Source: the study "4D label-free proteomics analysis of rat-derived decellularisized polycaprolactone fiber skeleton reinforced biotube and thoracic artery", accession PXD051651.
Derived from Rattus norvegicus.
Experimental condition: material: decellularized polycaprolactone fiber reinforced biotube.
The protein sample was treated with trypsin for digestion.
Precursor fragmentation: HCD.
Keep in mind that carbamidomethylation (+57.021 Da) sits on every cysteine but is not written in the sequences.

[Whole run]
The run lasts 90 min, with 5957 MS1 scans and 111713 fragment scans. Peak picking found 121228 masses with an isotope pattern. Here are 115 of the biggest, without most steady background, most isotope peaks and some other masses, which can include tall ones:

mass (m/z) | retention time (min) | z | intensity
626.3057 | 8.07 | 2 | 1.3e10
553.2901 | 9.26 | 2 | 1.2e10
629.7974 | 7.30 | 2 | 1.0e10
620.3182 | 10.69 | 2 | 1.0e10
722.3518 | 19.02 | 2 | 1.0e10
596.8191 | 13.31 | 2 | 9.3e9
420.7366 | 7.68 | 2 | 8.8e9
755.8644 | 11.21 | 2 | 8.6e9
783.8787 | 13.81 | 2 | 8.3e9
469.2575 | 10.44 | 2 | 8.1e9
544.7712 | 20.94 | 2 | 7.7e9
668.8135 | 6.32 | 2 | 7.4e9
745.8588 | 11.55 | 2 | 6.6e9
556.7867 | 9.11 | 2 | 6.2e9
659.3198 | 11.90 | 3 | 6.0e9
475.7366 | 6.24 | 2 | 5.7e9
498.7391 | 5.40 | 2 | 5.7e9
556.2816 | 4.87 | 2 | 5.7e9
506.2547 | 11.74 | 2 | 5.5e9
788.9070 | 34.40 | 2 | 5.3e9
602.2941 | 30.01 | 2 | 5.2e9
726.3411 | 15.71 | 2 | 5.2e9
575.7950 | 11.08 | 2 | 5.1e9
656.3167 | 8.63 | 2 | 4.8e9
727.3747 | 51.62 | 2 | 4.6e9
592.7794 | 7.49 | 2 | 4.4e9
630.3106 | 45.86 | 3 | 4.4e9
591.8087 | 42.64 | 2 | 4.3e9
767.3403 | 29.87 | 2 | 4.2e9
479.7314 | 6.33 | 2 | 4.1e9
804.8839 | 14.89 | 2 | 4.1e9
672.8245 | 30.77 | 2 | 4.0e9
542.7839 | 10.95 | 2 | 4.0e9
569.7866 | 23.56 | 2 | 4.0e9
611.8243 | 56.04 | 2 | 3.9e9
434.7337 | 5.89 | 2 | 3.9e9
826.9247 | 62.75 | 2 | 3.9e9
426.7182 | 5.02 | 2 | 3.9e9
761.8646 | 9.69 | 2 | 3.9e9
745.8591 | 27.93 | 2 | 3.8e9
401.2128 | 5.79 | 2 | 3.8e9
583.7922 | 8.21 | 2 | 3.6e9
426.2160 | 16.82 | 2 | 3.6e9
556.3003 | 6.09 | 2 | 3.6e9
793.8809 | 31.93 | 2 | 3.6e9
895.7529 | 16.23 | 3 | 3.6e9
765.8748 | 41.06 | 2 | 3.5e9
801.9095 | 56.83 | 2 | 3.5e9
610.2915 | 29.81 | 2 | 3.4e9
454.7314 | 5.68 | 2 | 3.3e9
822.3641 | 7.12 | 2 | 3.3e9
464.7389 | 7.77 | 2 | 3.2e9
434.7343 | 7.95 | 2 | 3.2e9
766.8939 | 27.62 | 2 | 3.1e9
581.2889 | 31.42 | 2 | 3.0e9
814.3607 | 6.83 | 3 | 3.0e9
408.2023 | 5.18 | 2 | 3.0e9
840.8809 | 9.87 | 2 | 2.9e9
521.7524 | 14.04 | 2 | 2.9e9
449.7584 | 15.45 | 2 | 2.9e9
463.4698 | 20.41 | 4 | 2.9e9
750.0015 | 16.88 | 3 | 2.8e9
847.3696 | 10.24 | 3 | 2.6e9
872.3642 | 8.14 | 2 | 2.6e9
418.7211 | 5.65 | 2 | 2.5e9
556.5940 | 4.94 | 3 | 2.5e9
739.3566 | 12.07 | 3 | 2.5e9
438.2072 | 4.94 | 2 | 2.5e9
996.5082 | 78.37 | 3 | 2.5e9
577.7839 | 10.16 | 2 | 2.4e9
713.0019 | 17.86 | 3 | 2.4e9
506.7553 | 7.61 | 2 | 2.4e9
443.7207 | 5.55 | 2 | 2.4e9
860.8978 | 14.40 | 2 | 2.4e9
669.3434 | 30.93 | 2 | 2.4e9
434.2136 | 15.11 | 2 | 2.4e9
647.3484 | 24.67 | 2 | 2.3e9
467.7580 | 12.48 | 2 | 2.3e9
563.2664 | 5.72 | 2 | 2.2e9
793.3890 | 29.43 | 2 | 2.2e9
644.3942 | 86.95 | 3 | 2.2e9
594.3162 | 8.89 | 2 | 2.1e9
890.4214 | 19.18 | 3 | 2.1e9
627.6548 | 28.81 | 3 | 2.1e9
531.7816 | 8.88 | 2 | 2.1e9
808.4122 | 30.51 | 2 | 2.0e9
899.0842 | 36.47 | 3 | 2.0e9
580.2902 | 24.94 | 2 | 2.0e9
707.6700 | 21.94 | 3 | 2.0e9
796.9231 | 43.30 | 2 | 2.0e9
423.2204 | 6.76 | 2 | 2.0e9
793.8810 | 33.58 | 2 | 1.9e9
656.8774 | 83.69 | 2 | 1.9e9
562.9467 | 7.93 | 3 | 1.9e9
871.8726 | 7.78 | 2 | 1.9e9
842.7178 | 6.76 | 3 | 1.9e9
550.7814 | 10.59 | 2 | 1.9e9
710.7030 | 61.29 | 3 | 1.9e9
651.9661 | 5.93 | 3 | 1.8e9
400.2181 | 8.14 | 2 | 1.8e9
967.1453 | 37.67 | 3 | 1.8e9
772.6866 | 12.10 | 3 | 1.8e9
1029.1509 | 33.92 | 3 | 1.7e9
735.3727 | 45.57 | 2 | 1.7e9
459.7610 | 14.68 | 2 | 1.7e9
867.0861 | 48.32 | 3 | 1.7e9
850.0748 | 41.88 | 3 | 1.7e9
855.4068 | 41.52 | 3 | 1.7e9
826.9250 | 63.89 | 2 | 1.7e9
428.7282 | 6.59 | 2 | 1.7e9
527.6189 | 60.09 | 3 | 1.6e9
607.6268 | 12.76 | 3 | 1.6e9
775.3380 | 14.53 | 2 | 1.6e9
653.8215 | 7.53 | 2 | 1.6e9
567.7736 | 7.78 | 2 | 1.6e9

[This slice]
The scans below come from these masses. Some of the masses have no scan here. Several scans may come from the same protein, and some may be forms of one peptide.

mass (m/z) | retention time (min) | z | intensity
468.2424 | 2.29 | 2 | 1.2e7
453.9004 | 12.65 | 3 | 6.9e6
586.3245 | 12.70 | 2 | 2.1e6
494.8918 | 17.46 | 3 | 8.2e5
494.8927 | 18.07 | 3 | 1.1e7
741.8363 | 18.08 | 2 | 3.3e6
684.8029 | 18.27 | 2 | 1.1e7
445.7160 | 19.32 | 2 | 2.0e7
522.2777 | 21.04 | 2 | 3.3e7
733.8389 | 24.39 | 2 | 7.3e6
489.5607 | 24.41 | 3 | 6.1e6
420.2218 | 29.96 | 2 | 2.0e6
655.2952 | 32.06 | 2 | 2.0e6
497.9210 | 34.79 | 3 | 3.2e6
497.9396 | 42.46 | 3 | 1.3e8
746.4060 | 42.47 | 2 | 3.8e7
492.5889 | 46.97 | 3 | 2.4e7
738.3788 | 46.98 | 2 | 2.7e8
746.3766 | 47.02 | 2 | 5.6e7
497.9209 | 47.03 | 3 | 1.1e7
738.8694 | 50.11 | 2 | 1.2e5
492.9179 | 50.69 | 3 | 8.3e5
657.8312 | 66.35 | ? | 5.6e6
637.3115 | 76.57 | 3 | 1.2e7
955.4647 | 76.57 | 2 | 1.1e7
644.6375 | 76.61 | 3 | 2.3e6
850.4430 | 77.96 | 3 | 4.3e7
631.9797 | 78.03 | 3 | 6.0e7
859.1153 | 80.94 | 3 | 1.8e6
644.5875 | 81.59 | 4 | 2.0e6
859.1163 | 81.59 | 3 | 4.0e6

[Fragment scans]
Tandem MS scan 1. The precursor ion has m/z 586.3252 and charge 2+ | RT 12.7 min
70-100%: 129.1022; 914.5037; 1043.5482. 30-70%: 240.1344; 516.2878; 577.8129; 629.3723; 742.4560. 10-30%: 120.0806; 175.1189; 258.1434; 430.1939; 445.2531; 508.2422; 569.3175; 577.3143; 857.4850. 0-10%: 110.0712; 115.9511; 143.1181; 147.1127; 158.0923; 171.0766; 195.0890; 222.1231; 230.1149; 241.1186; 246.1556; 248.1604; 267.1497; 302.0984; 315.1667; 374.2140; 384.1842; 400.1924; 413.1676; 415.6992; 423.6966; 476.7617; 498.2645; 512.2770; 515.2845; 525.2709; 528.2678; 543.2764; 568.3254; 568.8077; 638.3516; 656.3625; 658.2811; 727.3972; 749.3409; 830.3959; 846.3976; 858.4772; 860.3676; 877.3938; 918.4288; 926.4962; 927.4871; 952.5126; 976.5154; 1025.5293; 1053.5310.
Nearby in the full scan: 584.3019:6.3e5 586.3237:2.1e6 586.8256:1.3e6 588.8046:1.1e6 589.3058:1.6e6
Candidate: KEGDLLAAQAR, very strong
Identified fragments:
* 158.0923 = y1-17
* 175.1189 = y1
* 240.1344 = b2-18
* 241.1186 = b2-17
* 246.1556 = y2
* 258.1434 = b2
* 302.0984 = int. EGD
* 315.1667 = b3
* 374.2140 = y3
* 413.1676 = b4-17
* 430.1939 = b4
* 445.2531 = y4
* 515.2845 = a5
* 516.2878 = y5
* 525.2709 = b5-18
* 543.2764 = b5
* 577.3143 = p-18^2+
* 577.8129 = p-17^2+
* 629.3723 = y6
* 638.3516 = b6-18
* 656.3625 = b6
* 727.3972 = b7
* 742.4560 = y7
* 857.4850 = y8
* 914.5037 = y9
* 926.4962 = b9
* 1025.5293 = y10-18
* 1043.5482 = y10

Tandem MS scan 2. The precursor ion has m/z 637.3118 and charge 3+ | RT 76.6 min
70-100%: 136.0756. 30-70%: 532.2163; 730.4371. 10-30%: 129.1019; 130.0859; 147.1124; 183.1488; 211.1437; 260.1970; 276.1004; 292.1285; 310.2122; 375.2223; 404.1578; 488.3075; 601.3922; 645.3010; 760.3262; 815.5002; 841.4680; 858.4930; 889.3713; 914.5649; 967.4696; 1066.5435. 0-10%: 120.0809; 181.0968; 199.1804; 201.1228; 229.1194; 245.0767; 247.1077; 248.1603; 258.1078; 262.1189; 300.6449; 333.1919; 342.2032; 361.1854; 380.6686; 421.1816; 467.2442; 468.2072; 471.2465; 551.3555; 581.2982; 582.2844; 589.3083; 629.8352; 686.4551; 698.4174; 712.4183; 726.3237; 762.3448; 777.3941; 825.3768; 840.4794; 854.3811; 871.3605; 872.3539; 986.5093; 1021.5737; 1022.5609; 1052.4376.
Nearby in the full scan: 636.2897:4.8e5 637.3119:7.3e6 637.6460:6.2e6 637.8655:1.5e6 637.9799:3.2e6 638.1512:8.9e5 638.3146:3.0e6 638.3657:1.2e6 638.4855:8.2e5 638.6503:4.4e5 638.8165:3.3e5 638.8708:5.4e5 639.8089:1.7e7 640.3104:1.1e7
Candidate: M[Oxidation]QQQLDEYQELLDIK, very strong
Identified fragments:
* 129.1019 = y1-18
* 130.0859 = y1-17
* 136.0756 = imm(Y)
* 147.1124 = y1
* 201.1228 = int. LD-28
* 229.1194 = int. LD
* 245.0767 = int. DE
* 258.1078 = int. QE
* 260.1970 = y2
* 276.1004 = b2
* 292.1285 = int. YQ
* 342.2032 = int. LLD
* 375.2223 = y3
* 404.1578 = b3
* 471.2465 = int. ELLD
* 488.3075 = y4
* 532.2163 = b4
* 601.3922 = y5
* 645.3010 = b5
* 712.4183 = y6-18
* 730.4371 = y6
* 760.3262 = b6
* 825.3768 = b7-64
* 840.4794 = y7-18
* 841.4680 = y7-17
* 858.4930 = y7
* 871.3605 = b7-18
* 872.3539 = b7-17
* 889.3713 = b7
* 1052.4376 = b8

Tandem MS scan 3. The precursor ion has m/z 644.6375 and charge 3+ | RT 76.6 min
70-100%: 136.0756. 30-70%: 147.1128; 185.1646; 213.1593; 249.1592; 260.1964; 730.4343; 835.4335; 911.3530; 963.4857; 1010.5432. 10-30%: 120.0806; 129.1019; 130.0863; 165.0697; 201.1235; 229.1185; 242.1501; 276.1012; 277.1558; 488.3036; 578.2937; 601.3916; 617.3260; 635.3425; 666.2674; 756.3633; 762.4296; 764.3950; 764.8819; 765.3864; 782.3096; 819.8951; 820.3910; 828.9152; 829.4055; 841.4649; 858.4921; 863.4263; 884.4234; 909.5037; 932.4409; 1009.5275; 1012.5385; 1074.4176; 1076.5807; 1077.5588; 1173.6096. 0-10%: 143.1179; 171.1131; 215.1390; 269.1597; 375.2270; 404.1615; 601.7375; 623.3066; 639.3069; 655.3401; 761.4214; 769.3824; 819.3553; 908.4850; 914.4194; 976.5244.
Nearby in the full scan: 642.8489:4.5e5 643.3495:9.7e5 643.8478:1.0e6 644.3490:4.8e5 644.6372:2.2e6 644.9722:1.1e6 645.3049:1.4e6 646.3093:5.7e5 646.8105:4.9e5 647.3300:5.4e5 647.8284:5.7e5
Against scan 2, the neutral mass is about 21.98 Da heavier. Shared peaks include that scan's b3, y1, y2, y3, y4, y5, y6 and y7. Moved by the same mass: scan 2's b6 to 782.3096, b7 to 911.3530, b8 to 1074.4176.
Candidate: M[Oxidation]QQQLDEYQELLDIK with a sodium ion in place of a proton (+21.982 Da) (unlocalised), strong
Identified fragments:
* 129.1019 = y1-18
* 130.0863 = y1-17
* 136.0756 = imm(Y)
* 147.1128 = y1
* 260.1964 = y2
* 276.1012 = b2
* 375.2270 = y3
* 404.1615 = b3
* 488.3036 = y4
* 601.3916 = y5
* 623.3066 = p-64^3+
* 730.4343 = y6
* 756.3633 = y12-17^2+
* 764.8819 = y12^2+
* 765.3864 = y12^2+ isotope
* 782.3096 = b6
* 819.8951 = y13-18^2+
* 820.3910 = y13-17^2+
* 828.9152 = y13^2+
* 841.4649 = y7-17
* 858.4921 = y7
* 884.4234 = y14-17^2+
* 911.3530 = b7
* 1074.4176 = b8

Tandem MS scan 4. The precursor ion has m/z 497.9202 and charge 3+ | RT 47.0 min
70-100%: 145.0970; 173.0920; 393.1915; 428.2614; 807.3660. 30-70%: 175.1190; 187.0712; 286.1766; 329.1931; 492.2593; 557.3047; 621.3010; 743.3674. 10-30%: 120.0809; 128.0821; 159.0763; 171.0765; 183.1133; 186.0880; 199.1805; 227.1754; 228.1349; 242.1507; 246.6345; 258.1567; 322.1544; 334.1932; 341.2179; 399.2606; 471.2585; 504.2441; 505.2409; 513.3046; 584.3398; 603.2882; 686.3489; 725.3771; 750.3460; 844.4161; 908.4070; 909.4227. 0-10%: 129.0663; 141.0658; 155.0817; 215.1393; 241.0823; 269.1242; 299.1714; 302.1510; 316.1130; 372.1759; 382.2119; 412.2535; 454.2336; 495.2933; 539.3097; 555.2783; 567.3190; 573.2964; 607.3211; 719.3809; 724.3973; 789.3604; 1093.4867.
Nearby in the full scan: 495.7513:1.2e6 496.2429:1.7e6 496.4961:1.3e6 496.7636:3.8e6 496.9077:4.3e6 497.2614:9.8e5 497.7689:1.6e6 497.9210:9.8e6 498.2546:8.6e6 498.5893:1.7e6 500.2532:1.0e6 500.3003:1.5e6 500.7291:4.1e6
Candidate: TALINATGEEVAM[Oxidation]R, very strong
Identified fragments:
* 141.0658 = int. TG-18
* 145.0970 = a2
* 155.0817 = b2-18
* 159.0763 = int. TG
* 173.0920 = b2
* 175.1190 = y1
* 186.0880 = int. NA
* 187.0712 = int. GE
* 199.1805 = int. LI-28
* 227.1754 = int. LI
* 228.1349 = int. IN
* 246.6345 = y4^2+
* 258.1567 = y2-64
* 286.1766 = b3
* 299.1714 = int. INA
* 302.1510 = y5-18^2+
* 316.1130 = int. GEE
* 322.1544 = y2
* 329.1931 = y3-64
* 341.2179 = int. LIN
* 393.1915 = y3
* 399.2606 = b4
* 412.2535 = int. ALIN
* 428.2614 = y4-64
* 492.2593 = y4
* 495.2933 = b5-18
* 513.3046 = b5
* 557.3047 = y5-64
* 567.3190 = b6-17
* 584.3398 = b6
* 603.2882 = y5-18
* 621.3010 = y5
* 686.3489 = y6-64
* 724.3973 = b8-18
* 725.3771 = b8-17
* 743.3674 = y7-64
* 750.3460 = y6
* 789.3604 = y7-18
* 807.3660 = y7
* 844.4161 = y8-64
* 908.4070 = y8
* 1093.4867 = y10

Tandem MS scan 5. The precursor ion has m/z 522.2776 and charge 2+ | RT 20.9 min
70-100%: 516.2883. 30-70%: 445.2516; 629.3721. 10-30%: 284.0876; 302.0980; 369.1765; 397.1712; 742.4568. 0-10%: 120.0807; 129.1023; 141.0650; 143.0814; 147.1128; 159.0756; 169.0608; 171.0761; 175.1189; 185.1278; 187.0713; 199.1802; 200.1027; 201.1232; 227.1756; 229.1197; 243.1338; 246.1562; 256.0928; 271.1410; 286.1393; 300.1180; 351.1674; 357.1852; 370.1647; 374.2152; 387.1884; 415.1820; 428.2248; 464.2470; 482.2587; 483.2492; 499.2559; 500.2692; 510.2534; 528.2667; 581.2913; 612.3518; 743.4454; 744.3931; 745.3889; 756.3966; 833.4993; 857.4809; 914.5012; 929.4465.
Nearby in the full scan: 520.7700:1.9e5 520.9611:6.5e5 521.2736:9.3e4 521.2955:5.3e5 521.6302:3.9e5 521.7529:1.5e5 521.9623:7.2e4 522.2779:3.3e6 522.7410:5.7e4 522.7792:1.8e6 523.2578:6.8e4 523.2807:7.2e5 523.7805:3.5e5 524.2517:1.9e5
Against scan 1, this peptide measures about 128.10 Da lighter. Shared peaks include scan 1's y2, y3, y4, y5, y6, y7, y8 and y9. Moved by the same mass: scan 1's b3 to 187.0713 (b2 here), b4 to 302.0980 (b3 here), b5 to 415.1820 (b4 here), b6 to 528.2667 (b5 here).
Candidate: EGDLLAAQAR, very strong
Identified fragments:
* 143.0814 = int. AA
* 159.0756 = a2
* 169.0608 = b2-18
* 175.1189 = y1
* 185.1278 = int. LA
* 187.0713 = b2
* 199.1802 = int. LL-28
* 200.1027 = int. AQ
* 201.1232 = int. DL-28
* 227.1756 = int. LL
* 229.1197 = int. DL
* 246.1562 = y2
* 271.1410 = int. AAQ
* 284.0876 = b3-18
* 286.1393 = int. GDL
* 302.0980 = b3
* 357.1852 = y3-17
* 374.2152 = y3
* 387.1884 = a4
* 397.1712 = b4-18
* 415.1820 = b4
* 428.2248 = y4-17
* 445.2516 = y4
* 500.2692 = a5
* 510.2534 = b5-18
* 516.2883 = y5
* 528.2667 = b5
* 581.2913 = b6-18
* 612.3518 = y6-17
* 629.3721 = y6
* 742.4568 = y7
* 857.4809 = y8
* 914.5012 = y9

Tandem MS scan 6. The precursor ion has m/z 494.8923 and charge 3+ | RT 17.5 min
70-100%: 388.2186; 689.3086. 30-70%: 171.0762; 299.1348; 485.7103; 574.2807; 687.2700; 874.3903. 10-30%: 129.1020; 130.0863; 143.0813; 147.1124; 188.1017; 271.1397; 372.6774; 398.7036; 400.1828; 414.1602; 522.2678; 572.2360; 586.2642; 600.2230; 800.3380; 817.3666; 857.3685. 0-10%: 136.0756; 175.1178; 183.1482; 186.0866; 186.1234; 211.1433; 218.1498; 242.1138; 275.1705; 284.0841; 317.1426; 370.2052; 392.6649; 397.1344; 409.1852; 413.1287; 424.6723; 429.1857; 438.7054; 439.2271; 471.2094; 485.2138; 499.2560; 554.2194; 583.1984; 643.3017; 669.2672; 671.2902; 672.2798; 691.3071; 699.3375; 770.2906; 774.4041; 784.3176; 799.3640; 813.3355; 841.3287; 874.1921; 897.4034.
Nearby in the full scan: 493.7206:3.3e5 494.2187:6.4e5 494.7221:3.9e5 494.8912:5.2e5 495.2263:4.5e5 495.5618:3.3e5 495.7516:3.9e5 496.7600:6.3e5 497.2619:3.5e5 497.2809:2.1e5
Candidate: RQN[Deamidated]GDDPLM[Oxidation]TYR, moderate
Identified fragments:
* 136.0756 = imm(Y)
* 175.1178 = y1
* 392.6649 = b7^2+
* 398.7036 = y6^2+
* 439.2271 = y3
* 522.2678 = y4-64
* 572.2360 = b5
* 586.2642 = y4
* 687.2700 = b6
* 699.3375 = y5
* 784.3176 = b7
* 897.4034 = b8

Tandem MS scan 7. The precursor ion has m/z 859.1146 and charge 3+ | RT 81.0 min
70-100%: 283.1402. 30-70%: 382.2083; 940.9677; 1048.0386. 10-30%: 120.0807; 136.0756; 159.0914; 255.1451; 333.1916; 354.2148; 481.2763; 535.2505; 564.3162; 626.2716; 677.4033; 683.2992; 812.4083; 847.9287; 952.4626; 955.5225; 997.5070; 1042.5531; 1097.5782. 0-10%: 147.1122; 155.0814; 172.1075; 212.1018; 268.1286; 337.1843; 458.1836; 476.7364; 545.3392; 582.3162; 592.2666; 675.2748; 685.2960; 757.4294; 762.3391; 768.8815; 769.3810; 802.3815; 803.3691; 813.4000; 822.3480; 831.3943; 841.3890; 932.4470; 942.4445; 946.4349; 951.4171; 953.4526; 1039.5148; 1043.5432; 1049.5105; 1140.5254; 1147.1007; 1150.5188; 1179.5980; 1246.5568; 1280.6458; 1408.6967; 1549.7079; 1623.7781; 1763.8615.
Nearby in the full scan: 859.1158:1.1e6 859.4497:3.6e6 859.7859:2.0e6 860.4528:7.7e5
Candidate: [Delta:H(2)C(2)]-AGQVVTIWASGAGATHSPPTDLVWK, strong
Identified fragments:
* 147.1122 = y1
* 155.0814 = b2
* 159.0914 = imm(W)
* 255.1451 = a3
* 283.1402 = b3
* 333.1916 = y2
* 354.2148 = a4
* 382.2083 = b4
* 481.2763 = b5
* 545.3392 = y4
* 564.3162 = b6-18
* 582.3162 = b6
* 677.4033 = b7-18
* 812.4083 = y16^2+
* 847.9287 = y17^2+
* 932.4470 = y18-17^2+
* 940.9677 = y18^2+
* 955.5225 = y8
* 997.5070 = y19^2+
* 1039.5148 = y20-17^2+
* 1042.5531 = y9
* 1048.0386 = y20^2+
* 1097.5782 = y21^2+
* 1147.1007 = y22^2+
* 1179.5980 = y10
* 1280.6458 = y11

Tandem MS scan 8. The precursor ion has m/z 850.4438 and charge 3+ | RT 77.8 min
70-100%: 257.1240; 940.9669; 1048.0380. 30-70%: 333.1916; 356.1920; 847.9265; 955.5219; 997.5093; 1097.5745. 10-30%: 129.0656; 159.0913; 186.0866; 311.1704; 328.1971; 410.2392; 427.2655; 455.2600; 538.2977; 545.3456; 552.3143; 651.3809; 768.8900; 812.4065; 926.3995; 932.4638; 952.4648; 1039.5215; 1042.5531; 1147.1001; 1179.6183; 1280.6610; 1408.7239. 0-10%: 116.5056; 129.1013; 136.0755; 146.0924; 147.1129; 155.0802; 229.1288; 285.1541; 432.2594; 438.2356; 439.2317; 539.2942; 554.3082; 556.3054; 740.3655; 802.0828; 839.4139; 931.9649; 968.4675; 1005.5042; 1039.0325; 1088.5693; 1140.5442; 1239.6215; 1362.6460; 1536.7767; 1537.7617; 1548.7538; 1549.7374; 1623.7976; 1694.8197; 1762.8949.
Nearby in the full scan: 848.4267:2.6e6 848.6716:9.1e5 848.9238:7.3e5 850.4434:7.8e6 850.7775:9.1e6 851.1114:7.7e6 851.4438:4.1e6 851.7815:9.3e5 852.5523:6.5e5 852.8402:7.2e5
Compared with scan 7, this peptide measures about 26.01 Da lighter. The peaks in common include scan 7's y11, y16^2+, y17^2+, y18^2+, y19^2+, y20^2+, y21^2+ and y22^2+. Shifted by that mass: scan 7's b2 to 129.0656, b3 to 257.1240, b4 to 356.1920, b5 to 455.2600, b6 to 556.3054.
Candidate: AGQVVTIWASGAGATHSPPTDLVWK, very strong
Identified fragments:
* 129.0656 = b2
* 129.1013 = y1-18
* 147.1129 = y1
* 159.0913 = imm(W)
* 186.0866 = int. GQ
* 229.1288 = a3
* 257.1240 = b3
* 285.1541 = int. GQV
* 328.1971 = a4
* 333.1916 = y2
* 356.1920 = b4
* 427.2655 = a5
* 432.2594 = y3
* 438.2356 = b5-17
* 455.2600 = b5
* 538.2977 = b6-18
* 545.3456 = y4
* 556.3054 = b6
* 651.3809 = b7-18
* 768.8900 = y15^2+
* 812.4065 = y16^2+
* 839.4139 = y17-17^2+
* 847.9265 = y17^2+
* 931.9649 = y18-18^2+
* 932.4638 = y18-18^2+ isotope
* 940.9669 = y18^2+
* 955.5219 = y8
* 997.5093 = y19^2+
* 1039.0325 = y20-18^2+
* 1039.5215 = y20-17^2+
* 1042.5531 = y9
* 1048.0380 = y20^2+
* 1088.5693 = y21-18^2+
* 1097.5745 = y21^2+
* 1147.1001 = y22^2+
* 1179.6183 = y10
* 1280.6610 = y11
* 1408.7239 = y13
* 1536.7767 = y15
* 1623.7976 = y16

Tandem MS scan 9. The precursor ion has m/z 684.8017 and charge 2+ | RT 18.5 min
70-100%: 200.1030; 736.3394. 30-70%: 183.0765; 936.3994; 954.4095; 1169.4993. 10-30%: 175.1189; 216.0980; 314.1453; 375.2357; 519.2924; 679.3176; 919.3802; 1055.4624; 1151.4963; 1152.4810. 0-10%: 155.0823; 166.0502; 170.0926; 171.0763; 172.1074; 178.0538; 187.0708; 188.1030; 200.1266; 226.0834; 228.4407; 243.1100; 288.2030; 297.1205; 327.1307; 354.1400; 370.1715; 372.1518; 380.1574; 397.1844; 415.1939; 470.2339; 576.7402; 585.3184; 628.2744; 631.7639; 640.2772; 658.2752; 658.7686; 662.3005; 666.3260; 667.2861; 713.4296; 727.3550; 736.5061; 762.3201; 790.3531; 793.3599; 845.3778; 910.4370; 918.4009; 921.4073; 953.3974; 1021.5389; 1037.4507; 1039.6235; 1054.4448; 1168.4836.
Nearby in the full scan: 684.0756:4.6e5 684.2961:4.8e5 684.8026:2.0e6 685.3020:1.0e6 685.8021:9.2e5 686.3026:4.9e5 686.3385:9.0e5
Candidate: AQNTW[Dioxidation]GCGSSLR, strong
Identified fragments:
* 172.1074 = a2
* 175.1189 = y1
* 183.0765 = b2-17
* 188.1030 = int. NT-28
* 200.1030 = b2
* 216.0980 = int. NT
* 243.1100 = int. QN
* 288.2030 = y2
* 297.1205 = b3-17
* 314.1453 = b3
* 375.2357 = y3
* 397.1844 = b4-18
* 415.1939 = b4
* 519.2924 = y5
* 576.7402 = y10-17^2+
* 640.2772 = y11-18^2+
* 679.3176 = y6
* 736.3394 = y7
* 936.3994 = y8-18
* 954.4095 = y8
* 1037.4507 = y9-18
* 1055.4624 = y9
* 1151.4963 = y10-18
* 1152.4810 = y10-17
* 1169.4993 = y10

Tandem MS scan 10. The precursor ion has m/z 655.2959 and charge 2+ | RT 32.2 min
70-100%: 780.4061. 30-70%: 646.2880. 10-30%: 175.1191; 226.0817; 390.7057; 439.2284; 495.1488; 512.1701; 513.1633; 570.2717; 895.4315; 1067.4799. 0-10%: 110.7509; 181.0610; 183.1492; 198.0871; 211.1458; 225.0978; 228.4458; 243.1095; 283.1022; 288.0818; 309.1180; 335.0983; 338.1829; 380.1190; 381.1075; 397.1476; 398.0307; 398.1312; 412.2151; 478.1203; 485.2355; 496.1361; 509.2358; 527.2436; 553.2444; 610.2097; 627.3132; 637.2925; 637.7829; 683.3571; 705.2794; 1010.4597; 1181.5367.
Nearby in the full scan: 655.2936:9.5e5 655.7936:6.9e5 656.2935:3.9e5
Candidate: QNGDDPLMTYR, very strong
Identified fragments:
* 175.1191 = y1
* 183.1492 = int. PL-28
* 211.1458 = int. PL
* 225.0978 = b2-18
* 226.0817 = b2-17
* 243.1095 = b2
* 283.1022 = b3-17
* 288.0818 = int. GDD
* 338.1829 = y2
* 390.7057 = y6^2+
* 397.1476 = b4-18
* 398.1312 = b4-17
* 439.2284 = y3
* 512.1701 = b5-18
* 513.1633 = b5-17
* 553.2444 = y4-17
* 570.2717 = y4
* 610.2097 = b6-17
* 646.2880 = p-18^2+
* 683.3571 = y5
* 780.4061 = y6
* 895.4315 = y7
* 1010.4597 = y8
* 1067.4799 = y9
* 1181.5367 = y10

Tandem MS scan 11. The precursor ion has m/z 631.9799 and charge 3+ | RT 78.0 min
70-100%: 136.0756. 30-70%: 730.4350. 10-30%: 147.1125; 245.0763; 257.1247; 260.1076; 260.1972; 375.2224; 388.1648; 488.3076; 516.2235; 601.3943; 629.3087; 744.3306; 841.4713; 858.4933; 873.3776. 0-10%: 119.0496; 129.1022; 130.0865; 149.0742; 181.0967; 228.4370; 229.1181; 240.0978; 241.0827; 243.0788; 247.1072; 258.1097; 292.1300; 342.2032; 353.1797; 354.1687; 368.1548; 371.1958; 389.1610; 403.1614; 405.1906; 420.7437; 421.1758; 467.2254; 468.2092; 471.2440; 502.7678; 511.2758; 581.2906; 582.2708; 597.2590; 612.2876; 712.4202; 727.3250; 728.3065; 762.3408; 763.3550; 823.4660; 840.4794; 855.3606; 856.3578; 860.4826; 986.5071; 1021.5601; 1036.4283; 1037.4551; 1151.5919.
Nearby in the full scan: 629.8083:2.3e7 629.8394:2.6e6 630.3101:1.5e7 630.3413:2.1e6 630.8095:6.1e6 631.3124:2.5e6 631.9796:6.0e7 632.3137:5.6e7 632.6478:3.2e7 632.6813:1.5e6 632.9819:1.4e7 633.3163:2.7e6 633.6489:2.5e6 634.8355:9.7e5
Compared with scan 2, the neutral mass is about 16.00 Da lighter. Recurring here: scan 2's y1, y2, y3, y4, y5, y6 and y7. Shifted by that mass: scan 2's b2 to 260.1076, b3 to 388.1648, b4 to 516.2235, b5 to 629.3087, b6 to 744.3306.
Candidate: MQQQLDEYQELLDIK, very strong
Identified fragments:
* 129.1022 = y1-18
* 130.0865 = y1-17
* 136.0756 = imm(Y)
* 147.1125 = y1
* 229.1181 = int. LD
* 240.0978 = int. QE-18
* 243.0788 = b2-17
* 245.0763 = int. DE
* 257.1247 = int. QQ
* 258.1097 = int. QE
* 260.1076 = b2
* 260.1972 = y2
* 292.1300 = int. YQ
* 342.2032 = int. LLD
* 375.2224 = y3
* 388.1648 = b3
* 420.7437 = y7-18^2+
* 471.2440 = int. ELLD
* 488.3076 = y4
* 502.7678 = y8-17^2+
* 511.2758 = y8^2+
* 516.2235 = b4
* 601.3943 = y5
* 612.2876 = b5-17
* 629.3087 = b5
* 712.4202 = y6-18
* 730.4350 = y6
* 744.3306 = b6
* 840.4794 = y7-18
* 841.4713 = y7-17
* 855.3606 = b7-18
* 856.3578 = b7-17
* 858.4933 = y7
* 873.3776 = b7
* 1021.5601 = y8
* 1036.4283 = b8

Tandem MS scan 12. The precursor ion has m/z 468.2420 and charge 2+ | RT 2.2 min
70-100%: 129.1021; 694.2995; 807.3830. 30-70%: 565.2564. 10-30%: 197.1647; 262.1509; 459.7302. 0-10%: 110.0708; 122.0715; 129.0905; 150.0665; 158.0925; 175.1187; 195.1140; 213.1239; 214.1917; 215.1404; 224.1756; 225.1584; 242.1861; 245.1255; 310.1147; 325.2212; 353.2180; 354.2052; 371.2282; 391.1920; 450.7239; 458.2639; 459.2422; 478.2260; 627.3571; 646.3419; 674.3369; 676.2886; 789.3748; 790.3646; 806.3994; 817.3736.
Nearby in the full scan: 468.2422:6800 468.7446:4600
Candidate: KLESSESR, very strong
Identified fragments:
* 158.0925 = y1-17
* 175.1187 = y1
* 214.1917 = a2
* 224.1756 = b2-18
* 225.1584 = b2-17
* 242.1861 = b2
* 245.1255 = y2-17
* 262.1509 = y2
* 353.2180 = b3-18
* 354.2052 = b3-17
* 371.2282 = b3
* 391.1920 = y3
* 458.2639 = b4
* 459.2422 = p-18^2+
* 459.7302 = p-17^2+
* 478.2260 = y4
* 565.2564 = y5
* 646.3419 = a6
* 674.3369 = b6
* 676.2886 = y6-18
* 694.2995 = y6
* 789.3748 = y7-18
* 790.3646 = y7-17
* 807.3830 = y7

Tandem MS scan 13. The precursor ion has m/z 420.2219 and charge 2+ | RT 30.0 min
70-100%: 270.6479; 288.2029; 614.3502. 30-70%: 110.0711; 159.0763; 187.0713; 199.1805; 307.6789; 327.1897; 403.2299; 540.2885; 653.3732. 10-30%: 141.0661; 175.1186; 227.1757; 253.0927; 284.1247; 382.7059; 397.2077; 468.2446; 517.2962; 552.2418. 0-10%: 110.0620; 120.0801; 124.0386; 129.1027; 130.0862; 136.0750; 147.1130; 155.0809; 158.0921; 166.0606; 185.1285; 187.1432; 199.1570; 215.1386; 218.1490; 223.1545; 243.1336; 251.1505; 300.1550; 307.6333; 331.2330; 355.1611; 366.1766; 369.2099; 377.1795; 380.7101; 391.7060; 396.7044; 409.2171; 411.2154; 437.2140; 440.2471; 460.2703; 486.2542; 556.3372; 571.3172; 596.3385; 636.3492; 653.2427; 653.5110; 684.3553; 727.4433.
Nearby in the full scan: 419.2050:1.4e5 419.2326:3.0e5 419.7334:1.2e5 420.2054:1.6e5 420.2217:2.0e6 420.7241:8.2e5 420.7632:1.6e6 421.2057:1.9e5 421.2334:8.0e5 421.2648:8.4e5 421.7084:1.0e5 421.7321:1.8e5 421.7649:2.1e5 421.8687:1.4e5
Candidate: GELHDLR, very strong
Identified fragments:
* 110.0711 = imm(H)
* 158.0921 = y1-17
* 159.0763 = a2
* 175.1186 = y1
* 187.0713 = b2
* 215.1386 = int. EL-28
* 223.1545 = int. LH-28
* 243.1336 = int. EL
* 251.1505 = int. LH
* 253.0927 = int. HD
* 270.6479 = y4^2+
* 288.2029 = y2
* 300.1550 = b3
* 327.1897 = y5^2+
* 366.1766 = int. LHD
* 382.7059 = y6-18^2+
* 403.2299 = y3
* 409.2171 = a4
* 411.2154 = p-18^2+
* 437.2140 = b4
* 540.2885 = y4
* 552.2418 = b5
* 636.3492 = y5-17
* 653.3732 = y5

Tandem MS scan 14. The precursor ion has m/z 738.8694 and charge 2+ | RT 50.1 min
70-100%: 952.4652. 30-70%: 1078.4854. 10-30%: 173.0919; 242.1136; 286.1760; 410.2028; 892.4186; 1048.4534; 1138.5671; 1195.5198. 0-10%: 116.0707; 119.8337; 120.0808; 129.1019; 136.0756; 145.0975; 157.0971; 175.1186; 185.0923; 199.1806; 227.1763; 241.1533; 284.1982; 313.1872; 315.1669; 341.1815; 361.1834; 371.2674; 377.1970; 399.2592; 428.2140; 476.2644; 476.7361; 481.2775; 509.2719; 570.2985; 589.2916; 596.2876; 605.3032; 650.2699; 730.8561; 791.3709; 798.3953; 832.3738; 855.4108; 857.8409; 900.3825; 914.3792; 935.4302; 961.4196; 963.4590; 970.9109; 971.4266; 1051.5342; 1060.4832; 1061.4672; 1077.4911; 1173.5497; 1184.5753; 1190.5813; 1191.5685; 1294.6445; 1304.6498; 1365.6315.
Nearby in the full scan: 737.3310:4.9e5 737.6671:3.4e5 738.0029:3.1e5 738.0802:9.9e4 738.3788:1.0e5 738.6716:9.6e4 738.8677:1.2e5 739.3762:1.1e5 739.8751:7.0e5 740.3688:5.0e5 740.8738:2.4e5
Compared with scan 4, the neutral mass is about 15.01 Da lighter. Shared peaks include that scan's b2, b3, b4 and y1. Shifted by that mass: scan 4's y10 to 1078.4854.
Candidate: TALIN[Deamidated]ATGEEVAMR, very strong
Identified fragments:
* 145.0975 = a2
* 173.0919 = b2
* 175.1186 = y1
* 286.1760 = b3
* 371.2674 = a4
* 377.1970 = y3
* 399.2592 = b4
* 476.2644 = y4
* 596.2876 = y11^2+
* 605.3032 = y5
* 791.3709 = y7
* 855.4108 = b9-17
* 892.4186 = y8
* 963.4590 = y9
* 1078.4854 = y10
* 1173.5497 = y11-18
* 1191.5685 = y11
* 1304.6498 = y12

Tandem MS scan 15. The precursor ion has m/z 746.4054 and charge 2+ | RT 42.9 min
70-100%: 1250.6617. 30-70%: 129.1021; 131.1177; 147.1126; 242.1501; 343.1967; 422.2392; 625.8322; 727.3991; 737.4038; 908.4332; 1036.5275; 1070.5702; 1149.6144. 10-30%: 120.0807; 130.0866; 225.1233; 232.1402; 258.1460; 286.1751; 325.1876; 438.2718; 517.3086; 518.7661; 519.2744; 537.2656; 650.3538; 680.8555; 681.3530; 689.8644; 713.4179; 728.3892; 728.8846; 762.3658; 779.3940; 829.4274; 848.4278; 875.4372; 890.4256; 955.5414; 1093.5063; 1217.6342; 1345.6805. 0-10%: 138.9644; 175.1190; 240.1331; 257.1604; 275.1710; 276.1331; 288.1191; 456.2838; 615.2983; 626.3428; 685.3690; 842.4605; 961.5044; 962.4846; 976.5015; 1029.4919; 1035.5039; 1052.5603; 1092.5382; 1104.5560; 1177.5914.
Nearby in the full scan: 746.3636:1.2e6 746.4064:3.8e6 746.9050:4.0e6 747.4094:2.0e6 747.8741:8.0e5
Candidate: LQTLKEELDFQK, very strong
Identified fragments:
* 120.0807 = imm(F)
* 129.1021 = y1-18
* 130.0866 = y1-17
* 147.1126 = y1
* 225.1233 = b2-17
* 242.1501 = b2
* 257.1604 = y2-18
* 258.1460 = y2-17
* 275.1710 = y2
* 276.1331 = int. FQ
* 325.1876 = b3-18
* 343.1967 = b3
* 422.2392 = y3
* 438.2718 = b4-18
* 456.2838 = b4
* 518.7661 = y8^2+
* 537.2656 = y4
* 625.8322 = y10^2+
* 650.3538 = y5
* 680.8555 = y11-18^2+
* 681.3530 = y11-17^2+
* 689.8644 = y11^2+
* 713.4179 = b6
* 737.4038 = p-18^2+
* 762.3658 = y6-17
* 779.3940 = y6
* 842.4605 = b7
* 890.4256 = y7-18
* 908.4332 = y7
* 955.5414 = b8
* 1036.5275 = y8
* 1052.5603 = b9-18
* 1070.5702 = b9
* 1149.6144 = y9
* 1217.6342 = b10
* 1250.6617 = y10

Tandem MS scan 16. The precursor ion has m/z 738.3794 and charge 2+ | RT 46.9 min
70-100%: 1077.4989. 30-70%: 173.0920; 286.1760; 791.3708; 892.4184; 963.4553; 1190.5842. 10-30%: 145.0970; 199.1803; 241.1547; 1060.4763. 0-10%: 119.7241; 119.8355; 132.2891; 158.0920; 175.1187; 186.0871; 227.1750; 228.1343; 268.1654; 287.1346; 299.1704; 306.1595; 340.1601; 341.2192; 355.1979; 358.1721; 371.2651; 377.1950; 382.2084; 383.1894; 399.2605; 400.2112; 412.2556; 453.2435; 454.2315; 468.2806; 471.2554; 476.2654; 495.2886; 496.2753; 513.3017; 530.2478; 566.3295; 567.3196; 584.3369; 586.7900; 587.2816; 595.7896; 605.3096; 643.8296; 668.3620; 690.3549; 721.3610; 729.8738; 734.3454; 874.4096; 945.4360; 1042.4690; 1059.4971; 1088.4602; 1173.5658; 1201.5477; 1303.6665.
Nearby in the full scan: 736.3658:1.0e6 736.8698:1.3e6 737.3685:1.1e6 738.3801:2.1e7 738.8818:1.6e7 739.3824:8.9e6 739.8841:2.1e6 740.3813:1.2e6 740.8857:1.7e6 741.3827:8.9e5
Against scan 14, the neutral mass is about 0.98 Da lighter. The peaks in common include scan 14's b4, y1, y3, y4, y5, y7, y8 and y9. Shifted by that mass, divided by the ion's charge: scan 14's y10 to 1077.4989, y11 to 1190.5842, y11^2+ to 595.7896, y12 to 1303.6665.
Candidate: TALINATGEEVAMR, very strong
Identified fragments:
* 145.0970 = a2
* 158.0920 = y1-17
* 173.0920 = b2
* 175.1187 = y1
* 186.0871 = int. NA
* 199.1803 = int. LI-28
* 227.1750 = int. LI
* 228.1343 = int. IN
* 268.1654 = b3-18
* 286.1760 = b3
* 287.1346 = int. NAT
* 299.1704 = int. INA
* 306.1595 = y2
* 341.2192 = int. LIN
* 371.2651 = a4
* 377.1950 = y3
* 399.2605 = b4
* 412.2556 = int. ALIN
* 476.2654 = y4
* 495.2886 = b5-18
* 496.2753 = b5-17
* 513.3017 = b5
* 530.2478 = y10-18^2+
* 566.3295 = b6-18
* 584.3369 = b6
* 586.7900 = y11-18^2+
* 587.2816 = y11-17^2+
* 595.7896 = y11^2+
* 605.3096 = y5
* 643.8296 = y12-17^2+
* 668.3620 = b7-17
* 734.3454 = y6
* 791.3708 = y7
* 874.4096 = y8-18
* 892.4184 = y8
* 963.4553 = y9
* 1059.4971 = y10-18
* 1060.4763 = y10-17
* 1077.4989 = y10
* 1173.5658 = y11-17
* 1190.5842 = y11
* 1303.6665 = y12

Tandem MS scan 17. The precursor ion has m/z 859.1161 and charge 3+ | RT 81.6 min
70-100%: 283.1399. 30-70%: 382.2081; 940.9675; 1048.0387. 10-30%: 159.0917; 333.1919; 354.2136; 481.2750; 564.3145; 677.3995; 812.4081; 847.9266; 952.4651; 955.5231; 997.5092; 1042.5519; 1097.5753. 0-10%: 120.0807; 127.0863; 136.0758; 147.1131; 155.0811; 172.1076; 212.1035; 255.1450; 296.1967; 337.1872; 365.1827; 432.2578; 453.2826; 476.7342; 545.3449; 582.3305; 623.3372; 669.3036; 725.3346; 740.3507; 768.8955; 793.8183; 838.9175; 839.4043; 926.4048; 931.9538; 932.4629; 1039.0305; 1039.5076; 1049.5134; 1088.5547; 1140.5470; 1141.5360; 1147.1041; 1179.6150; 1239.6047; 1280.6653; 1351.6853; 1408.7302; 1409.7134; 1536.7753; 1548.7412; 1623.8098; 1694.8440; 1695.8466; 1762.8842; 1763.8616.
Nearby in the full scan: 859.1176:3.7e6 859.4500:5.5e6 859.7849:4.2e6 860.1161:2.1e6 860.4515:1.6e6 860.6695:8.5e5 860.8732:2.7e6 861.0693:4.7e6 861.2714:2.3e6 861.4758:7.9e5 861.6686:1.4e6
Same precursor as scan 7. Recurring here: scan 7's y11, y16^2+, y17^2+, y18^2+, y19^2+, y20^2+, y21^2+ and y22^2+.
Candidate: [Delta:H(2)C(2)]-AGQVVTIWASGAGATHSPPTDLVWK, strong
Identified fragments:
* 127.0863 = a2
* 147.1131 = y1
* 155.0811 = b2
* 159.0917 = imm(W)
* 255.1450 = a3
* 283.1399 = b3
* 333.1919 = y2
* 354.2136 = a4
* 365.1827 = b4-17
* 382.2081 = b4
* 432.2578 = y3
* 453.2826 = a5
* 481.2750 = b5
* 545.3449 = y4
* 564.3145 = b6-18
* 582.3305 = b6
* 623.3372 = int. PPTDLV
* 677.3995 = b7-18
* 768.8955 = y15^2+
* 812.4081 = y16^2+
* 838.9175 = y17-18^2+
* 839.4043 = y17-17^2+
* 847.9266 = y17^2+
* 931.9538 = y18-18^2+
* 932.4629 = y18-17^2+
* 940.9675 = y18^2+
* 955.5231 = y8
* 997.5092 = y19^2+
* 1039.0305 = y20-18^2+
* 1039.5076 = y20-17^2+
* 1042.5519 = y9
* 1048.0387 = y20^2+
* 1088.5547 = y21-18^2+
* 1097.5753 = y21^2+
* 1147.1041 = y22^2+
* 1179.6150 = y10
* 1280.6653 = y11
* 1351.6853 = y12
* 1408.7302 = y13
* 1536.7753 = y15
* 1623.8098 = y16
* 1694.8440 = y17
* 1695.8466 = y17 isotope

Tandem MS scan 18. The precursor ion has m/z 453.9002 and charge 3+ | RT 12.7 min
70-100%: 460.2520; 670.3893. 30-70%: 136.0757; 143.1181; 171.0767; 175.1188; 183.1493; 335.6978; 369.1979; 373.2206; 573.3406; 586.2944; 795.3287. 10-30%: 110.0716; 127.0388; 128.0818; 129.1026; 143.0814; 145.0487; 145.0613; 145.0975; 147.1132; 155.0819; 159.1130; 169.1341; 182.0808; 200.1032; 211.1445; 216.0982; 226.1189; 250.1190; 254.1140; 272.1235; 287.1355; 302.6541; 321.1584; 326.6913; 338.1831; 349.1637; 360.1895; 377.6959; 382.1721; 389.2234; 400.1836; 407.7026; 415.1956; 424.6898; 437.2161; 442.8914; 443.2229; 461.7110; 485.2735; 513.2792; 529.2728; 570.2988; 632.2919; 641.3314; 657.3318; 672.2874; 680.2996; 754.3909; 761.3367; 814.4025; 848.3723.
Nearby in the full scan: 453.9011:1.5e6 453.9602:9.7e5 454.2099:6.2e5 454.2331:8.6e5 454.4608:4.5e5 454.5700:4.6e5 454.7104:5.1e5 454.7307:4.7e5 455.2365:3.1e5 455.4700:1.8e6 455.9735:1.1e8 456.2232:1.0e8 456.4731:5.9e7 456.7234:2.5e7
Candidate: SGAQASSTPLSPTR, very strong
Identified fragments:
* 145.0613 = b2
* 175.1188 = y1
* 216.0982 = b3
* 287.1355 = int. QAS
* 326.6913 = y6-18^2+
* 335.6978 = y6^2+
* 373.2206 = y3
* 415.1956 = b5
* 443.2229 = y4-17
* 460.2520 = y4
* 573.3406 = y5
* 670.3893 = y6
* 672.2874 = b8-18

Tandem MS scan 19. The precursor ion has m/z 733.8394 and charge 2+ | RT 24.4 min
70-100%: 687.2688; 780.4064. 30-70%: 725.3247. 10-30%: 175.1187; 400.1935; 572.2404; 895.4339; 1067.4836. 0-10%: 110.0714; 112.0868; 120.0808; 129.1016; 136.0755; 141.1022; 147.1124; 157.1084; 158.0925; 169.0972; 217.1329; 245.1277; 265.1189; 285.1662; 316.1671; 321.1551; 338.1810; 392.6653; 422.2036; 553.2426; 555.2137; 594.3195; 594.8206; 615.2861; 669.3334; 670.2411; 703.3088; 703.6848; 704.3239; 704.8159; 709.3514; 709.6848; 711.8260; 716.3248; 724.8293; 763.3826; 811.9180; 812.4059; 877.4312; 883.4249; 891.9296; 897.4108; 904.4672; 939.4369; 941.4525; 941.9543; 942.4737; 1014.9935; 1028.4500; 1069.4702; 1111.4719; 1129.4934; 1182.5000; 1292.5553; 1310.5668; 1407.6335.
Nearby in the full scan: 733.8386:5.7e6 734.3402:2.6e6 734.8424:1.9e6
Against scan 10, this peptide measures about 157.09 Da heavier. The peaks in common include scan 10's y1, y2, y6, y7 and y9. Moved by the same mass: that scan's b2 to 400.1935 (b3 here).
Candidate: RQN[Deamidated]GDDPLMTYR, very strong
Identified fragments:
* 112.0868 = imm(R-17)
* 136.0755 = imm(Y)
* 157.1084 = y1-18
* 158.0925 = y1-17
* 175.1187 = y1
* 265.1189 = int. TY
* 285.1662 = b2
* 321.1551 = y2-17
* 338.1810 = y2
* 392.6653 = b7^2+
* 400.1935 = b3
* 422.2036 = y3-17
* 553.2426 = y4-17
* 555.2137 = b5-17
* 572.2404 = b5
* 670.2411 = b6-17
* 687.2688 = b6
* 724.8293 = p-18^2+
* 725.3247 = p-17^2+
* 763.3826 = y6-17
* 780.4064 = y6
* 877.4312 = y7-18
* 895.4339 = y7
* 897.4108 = b8
* 1028.4500 = b9
* 1067.4836 = y9
* 1129.4934 = b10
* 1182.5000 = y10
* 1292.5553 = b11
* 1310.5668 = y11

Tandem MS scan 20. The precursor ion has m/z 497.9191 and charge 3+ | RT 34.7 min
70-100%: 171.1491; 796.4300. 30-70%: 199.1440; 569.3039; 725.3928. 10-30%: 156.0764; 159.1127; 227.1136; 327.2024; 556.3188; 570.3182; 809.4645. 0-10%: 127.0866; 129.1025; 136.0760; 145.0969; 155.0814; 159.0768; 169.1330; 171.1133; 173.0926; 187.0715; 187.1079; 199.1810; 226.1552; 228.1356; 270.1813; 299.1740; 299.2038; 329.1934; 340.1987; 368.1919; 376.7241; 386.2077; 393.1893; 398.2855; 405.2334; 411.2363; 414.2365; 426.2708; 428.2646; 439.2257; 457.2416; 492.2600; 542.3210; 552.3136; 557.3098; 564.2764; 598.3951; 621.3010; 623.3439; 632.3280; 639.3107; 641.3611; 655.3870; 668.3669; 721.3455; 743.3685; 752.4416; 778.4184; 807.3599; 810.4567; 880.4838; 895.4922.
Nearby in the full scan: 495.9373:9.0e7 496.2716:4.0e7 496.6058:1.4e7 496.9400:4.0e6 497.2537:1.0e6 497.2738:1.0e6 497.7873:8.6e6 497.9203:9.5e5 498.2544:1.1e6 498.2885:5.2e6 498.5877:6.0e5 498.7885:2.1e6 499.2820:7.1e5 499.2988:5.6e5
Same precursor as scan 4, but 12 min earlier. Recurring here: that scan's b2, y3, y4, y5 and y7.
Candidate: TALINATGEEVAM[Oxidation]R, strong
Identified fragments:
* 145.0969 = a2
* 155.0814 = b2-18
* 173.0926 = b2
* 329.1934 = y3-64
* 393.1893 = y3
* 492.2600 = y4
* 621.3010 = y5
* 668.3669 = b7-17
* 725.3928 = b8-17
* 743.3685 = y7-64
* 807.3599 = y7

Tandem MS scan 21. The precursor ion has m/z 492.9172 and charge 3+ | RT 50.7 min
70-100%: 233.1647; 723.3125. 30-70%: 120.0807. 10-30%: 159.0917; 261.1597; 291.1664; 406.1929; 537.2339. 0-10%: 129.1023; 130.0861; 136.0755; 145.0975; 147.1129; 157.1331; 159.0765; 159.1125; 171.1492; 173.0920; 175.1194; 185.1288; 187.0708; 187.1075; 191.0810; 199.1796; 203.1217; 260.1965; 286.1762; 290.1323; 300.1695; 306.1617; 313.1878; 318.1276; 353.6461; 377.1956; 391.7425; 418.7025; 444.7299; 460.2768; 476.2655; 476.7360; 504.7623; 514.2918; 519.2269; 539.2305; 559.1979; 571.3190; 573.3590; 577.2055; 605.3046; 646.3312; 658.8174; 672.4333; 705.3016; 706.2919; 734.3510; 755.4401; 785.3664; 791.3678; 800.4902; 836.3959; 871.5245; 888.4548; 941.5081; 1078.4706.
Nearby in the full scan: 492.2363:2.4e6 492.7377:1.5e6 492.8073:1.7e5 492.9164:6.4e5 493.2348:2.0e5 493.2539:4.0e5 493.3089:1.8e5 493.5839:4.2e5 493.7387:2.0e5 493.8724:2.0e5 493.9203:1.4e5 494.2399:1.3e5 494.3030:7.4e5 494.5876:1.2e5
Same neutral mass as scan 14, at another charge. The peaks in common include that scan's b2, b3, y1, y3, y4, y5, y7 and y10.
Candidate: TALIN[Deamidated]ATGEEVAMR, strong
Identified fragments:
* 145.0975 = a2
* 173.0920 = b2
* 175.1194 = y1
* 286.1762 = b3
* 306.1617 = y2
* 377.1956 = y3
* 476.2655 = y4
* 514.2918 = b5
* 605.3046 = y5
* 734.3510 = y6
* 791.3678 = y7
* 1078.4706 = y10

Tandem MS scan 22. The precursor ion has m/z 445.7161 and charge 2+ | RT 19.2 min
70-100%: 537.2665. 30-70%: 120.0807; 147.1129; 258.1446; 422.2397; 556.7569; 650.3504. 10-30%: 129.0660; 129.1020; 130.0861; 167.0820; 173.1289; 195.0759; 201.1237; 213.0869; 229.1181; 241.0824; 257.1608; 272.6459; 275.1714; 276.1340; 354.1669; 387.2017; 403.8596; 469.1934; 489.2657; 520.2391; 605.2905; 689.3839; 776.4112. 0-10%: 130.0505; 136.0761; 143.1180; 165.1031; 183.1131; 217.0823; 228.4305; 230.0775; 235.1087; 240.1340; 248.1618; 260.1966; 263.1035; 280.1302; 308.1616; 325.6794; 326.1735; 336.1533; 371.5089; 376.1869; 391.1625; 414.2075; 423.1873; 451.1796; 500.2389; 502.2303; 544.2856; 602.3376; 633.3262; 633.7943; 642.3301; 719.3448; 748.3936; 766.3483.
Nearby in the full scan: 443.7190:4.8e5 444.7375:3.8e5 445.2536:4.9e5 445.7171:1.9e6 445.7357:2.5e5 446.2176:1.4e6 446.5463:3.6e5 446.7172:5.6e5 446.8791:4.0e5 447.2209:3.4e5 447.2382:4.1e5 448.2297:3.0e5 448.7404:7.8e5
Relative to scan 15, this peptide measures about 601.38 Da lighter. Recurring here: scan 15's y1, y2, y3, y4 and y5. Shifted by that mass: that scan's b7 to 241.0824 (b2 here), b8 to 354.1669 (b3 here), b9 to 469.1934 (b4 here).
Candidate: EE[Dehydrated]LDFQK, weak; alternatively E[Dehydrated]ELDFQK, weak
The site of the modification is ambiguous.
Identified fragments for the first candidate:
* 120.0807 = imm(F)
* 129.1020 = y1-18
* 130.0861 = y1-17
* 147.1129 = y1
* 201.1237 = int. LD-28
* 213.0869 = a2
* 229.1181 = int. LD
* 235.1087 = int. DF-28
* 241.0824 = b2
* 257.1608 = y2-18
* 258.1446 = y2-17
* 263.1035 = int. DF
* 275.1714 = y2
* 276.1340 = int. FQ
* 325.6794 = y5^2+
* 326.1735 = a3
* 336.1533 = b3-18
* 354.1669 = b3
* 376.1869 = int. LDF
* 391.1625 = int. DFQ
* 422.2397 = y3
* 451.1796 = b4-18
* 469.1934 = b4
* 520.2391 = y4-17
* 537.2665 = y4
* 633.3262 = y5-17
* 650.3504 = y5

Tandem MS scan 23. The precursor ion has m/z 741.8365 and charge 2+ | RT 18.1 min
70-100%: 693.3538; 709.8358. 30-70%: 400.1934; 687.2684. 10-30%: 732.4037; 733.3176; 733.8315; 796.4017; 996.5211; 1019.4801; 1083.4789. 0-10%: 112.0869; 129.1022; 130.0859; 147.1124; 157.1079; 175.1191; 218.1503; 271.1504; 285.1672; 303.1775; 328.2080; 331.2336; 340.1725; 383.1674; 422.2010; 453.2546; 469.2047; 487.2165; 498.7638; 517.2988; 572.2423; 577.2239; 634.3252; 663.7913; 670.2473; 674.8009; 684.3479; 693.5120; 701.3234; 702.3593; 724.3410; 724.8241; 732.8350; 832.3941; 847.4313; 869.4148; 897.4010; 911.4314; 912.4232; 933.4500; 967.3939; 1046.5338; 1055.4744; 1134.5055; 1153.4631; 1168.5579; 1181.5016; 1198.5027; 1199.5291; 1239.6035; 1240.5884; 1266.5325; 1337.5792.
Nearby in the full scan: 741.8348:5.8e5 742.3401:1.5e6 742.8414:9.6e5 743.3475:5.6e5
Relative to scan 19, this peptide measures about 15.99 Da heavier. The peaks in common include that scan's b2, b3, b5, b6, b8 and y1. Shifted by that mass: that scan's y6 to 796.4017, y7 to 911.4314, y9 to 1083.4789, y10 to 1198.5027.
Candidate: RQN[Deamidated]GDDPLM[Oxidation]TYR, very strong
Identified fragments:
* 112.0869 = imm(R-17)
* 157.1079 = y1-18
* 175.1191 = y1
* 285.1672 = b2
* 383.1674 = b3-17
* 400.1934 = b3
* 422.2010 = y3-17
* 572.2423 = b5
* 663.7913 = y11^2+
* 670.2473 = b6-17
* 687.2684 = b6
* 709.8358 = p-64^2+
* 732.4037 = y6-64
* 732.8350 = p-18^2+
* 733.3176 = p-17^2+
* 796.4017 = y6
* 847.4313 = y7-64
* 869.4148 = a8
* 897.4010 = b8
* 911.4314 = y7
* 1019.4801 = y9-64
* 1083.4789 = y9
* 1134.5055 = y10-64
* 1198.5027 = y10

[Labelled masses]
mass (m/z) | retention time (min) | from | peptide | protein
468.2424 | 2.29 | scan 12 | KLESSESR | Lmna
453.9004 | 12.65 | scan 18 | SGAQASSTPLSPTR | Lmna
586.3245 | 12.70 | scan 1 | KEGDLLAAQAR | Lmna
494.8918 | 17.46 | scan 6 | RQN[Deamidated]GDDPLM[Oxidation]TYR (uncertain) | Lmna, if the peptide is right
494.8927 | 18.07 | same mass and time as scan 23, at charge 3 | RQN[Deamidated]GDDPLM[Oxidation]TYR | Lmna
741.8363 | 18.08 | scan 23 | RQN[Deamidated]GDDPLM[Oxidation]TYR | Lmna
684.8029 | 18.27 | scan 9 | AQNTW[Dioxidation]GCGSSLR | a variant or close relative of Lmna
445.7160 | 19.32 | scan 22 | EE[Dehydrated]LDFQK (site uncertain) | Lmna
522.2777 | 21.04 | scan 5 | EGDLLAAQAR | Lmna
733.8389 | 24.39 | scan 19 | RQN[Deamidated]GDDPLMTYR | Lmna
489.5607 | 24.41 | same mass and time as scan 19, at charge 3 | RQN[Deamidated]GDDPLMTYR | Lmna
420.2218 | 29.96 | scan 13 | GELHDLR | Lmna
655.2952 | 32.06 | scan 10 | QNGDDPLMTYR | Lmna
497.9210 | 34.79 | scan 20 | TALINATGEEVAM[Oxidation]R | Lmna
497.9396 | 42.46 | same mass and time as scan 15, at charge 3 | LQTLKEELDFQK | Lmna
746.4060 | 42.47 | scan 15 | LQTLKEELDFQK | Lmna
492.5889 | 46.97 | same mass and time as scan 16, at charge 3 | TALINATGEEVAMR | Lmna
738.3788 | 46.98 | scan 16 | TALINATGEEVAMR | Lmna
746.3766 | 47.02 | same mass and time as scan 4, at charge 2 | TALINATGEEVAM[Oxidation]R | Lmna
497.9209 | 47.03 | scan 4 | TALINATGEEVAM[Oxidation]R | Lmna
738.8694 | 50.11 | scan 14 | TALIN[Deamidated]ATGEEVAMR | Lmna
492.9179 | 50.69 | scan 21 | TALIN[Deamidated]ATGEEVAMR | Lmna
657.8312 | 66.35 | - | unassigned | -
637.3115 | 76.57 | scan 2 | M[Oxidation]QQQLDEYQELLDIK | Lmna
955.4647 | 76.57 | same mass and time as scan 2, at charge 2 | M[Oxidation]QQQLDEYQELLDIK | Lmna
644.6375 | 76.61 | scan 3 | M[Oxidation]QQQLDEYQELLDIK plus a sodium ion in place of a proton (+21.982 Da), site not determined | Lmna
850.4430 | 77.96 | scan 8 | AGQVVTIWASGAGATHSPPTDLVWK | Lmna
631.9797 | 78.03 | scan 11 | MQQQLDEYQELLDIK | Lmna
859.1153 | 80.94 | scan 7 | [Delta:H(2)C(2)]-AGQVVTIWASGAGATHSPPTDLVWK | Lmna
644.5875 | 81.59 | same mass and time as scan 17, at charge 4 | [Delta:H(2)C(2)]-AGQVVTIWASGAGATHSPPTDLVWK | Lmna
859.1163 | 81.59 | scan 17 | [Delta:H(2)C(2)]-AGQVVTIWASGAGATHSPPTDLVWK | Lmna

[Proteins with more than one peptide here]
- Scans 1, 2, 3, 4, 5, 7, 8, 9, 10, 11, 12, 13, 14, 15, 16, 17, 18, 19, 20, 21, 22 and 23: 13 peptides of Prelamin-A/C (Lmna, P48679) or of its close relatives. Scan 6 may belong here too.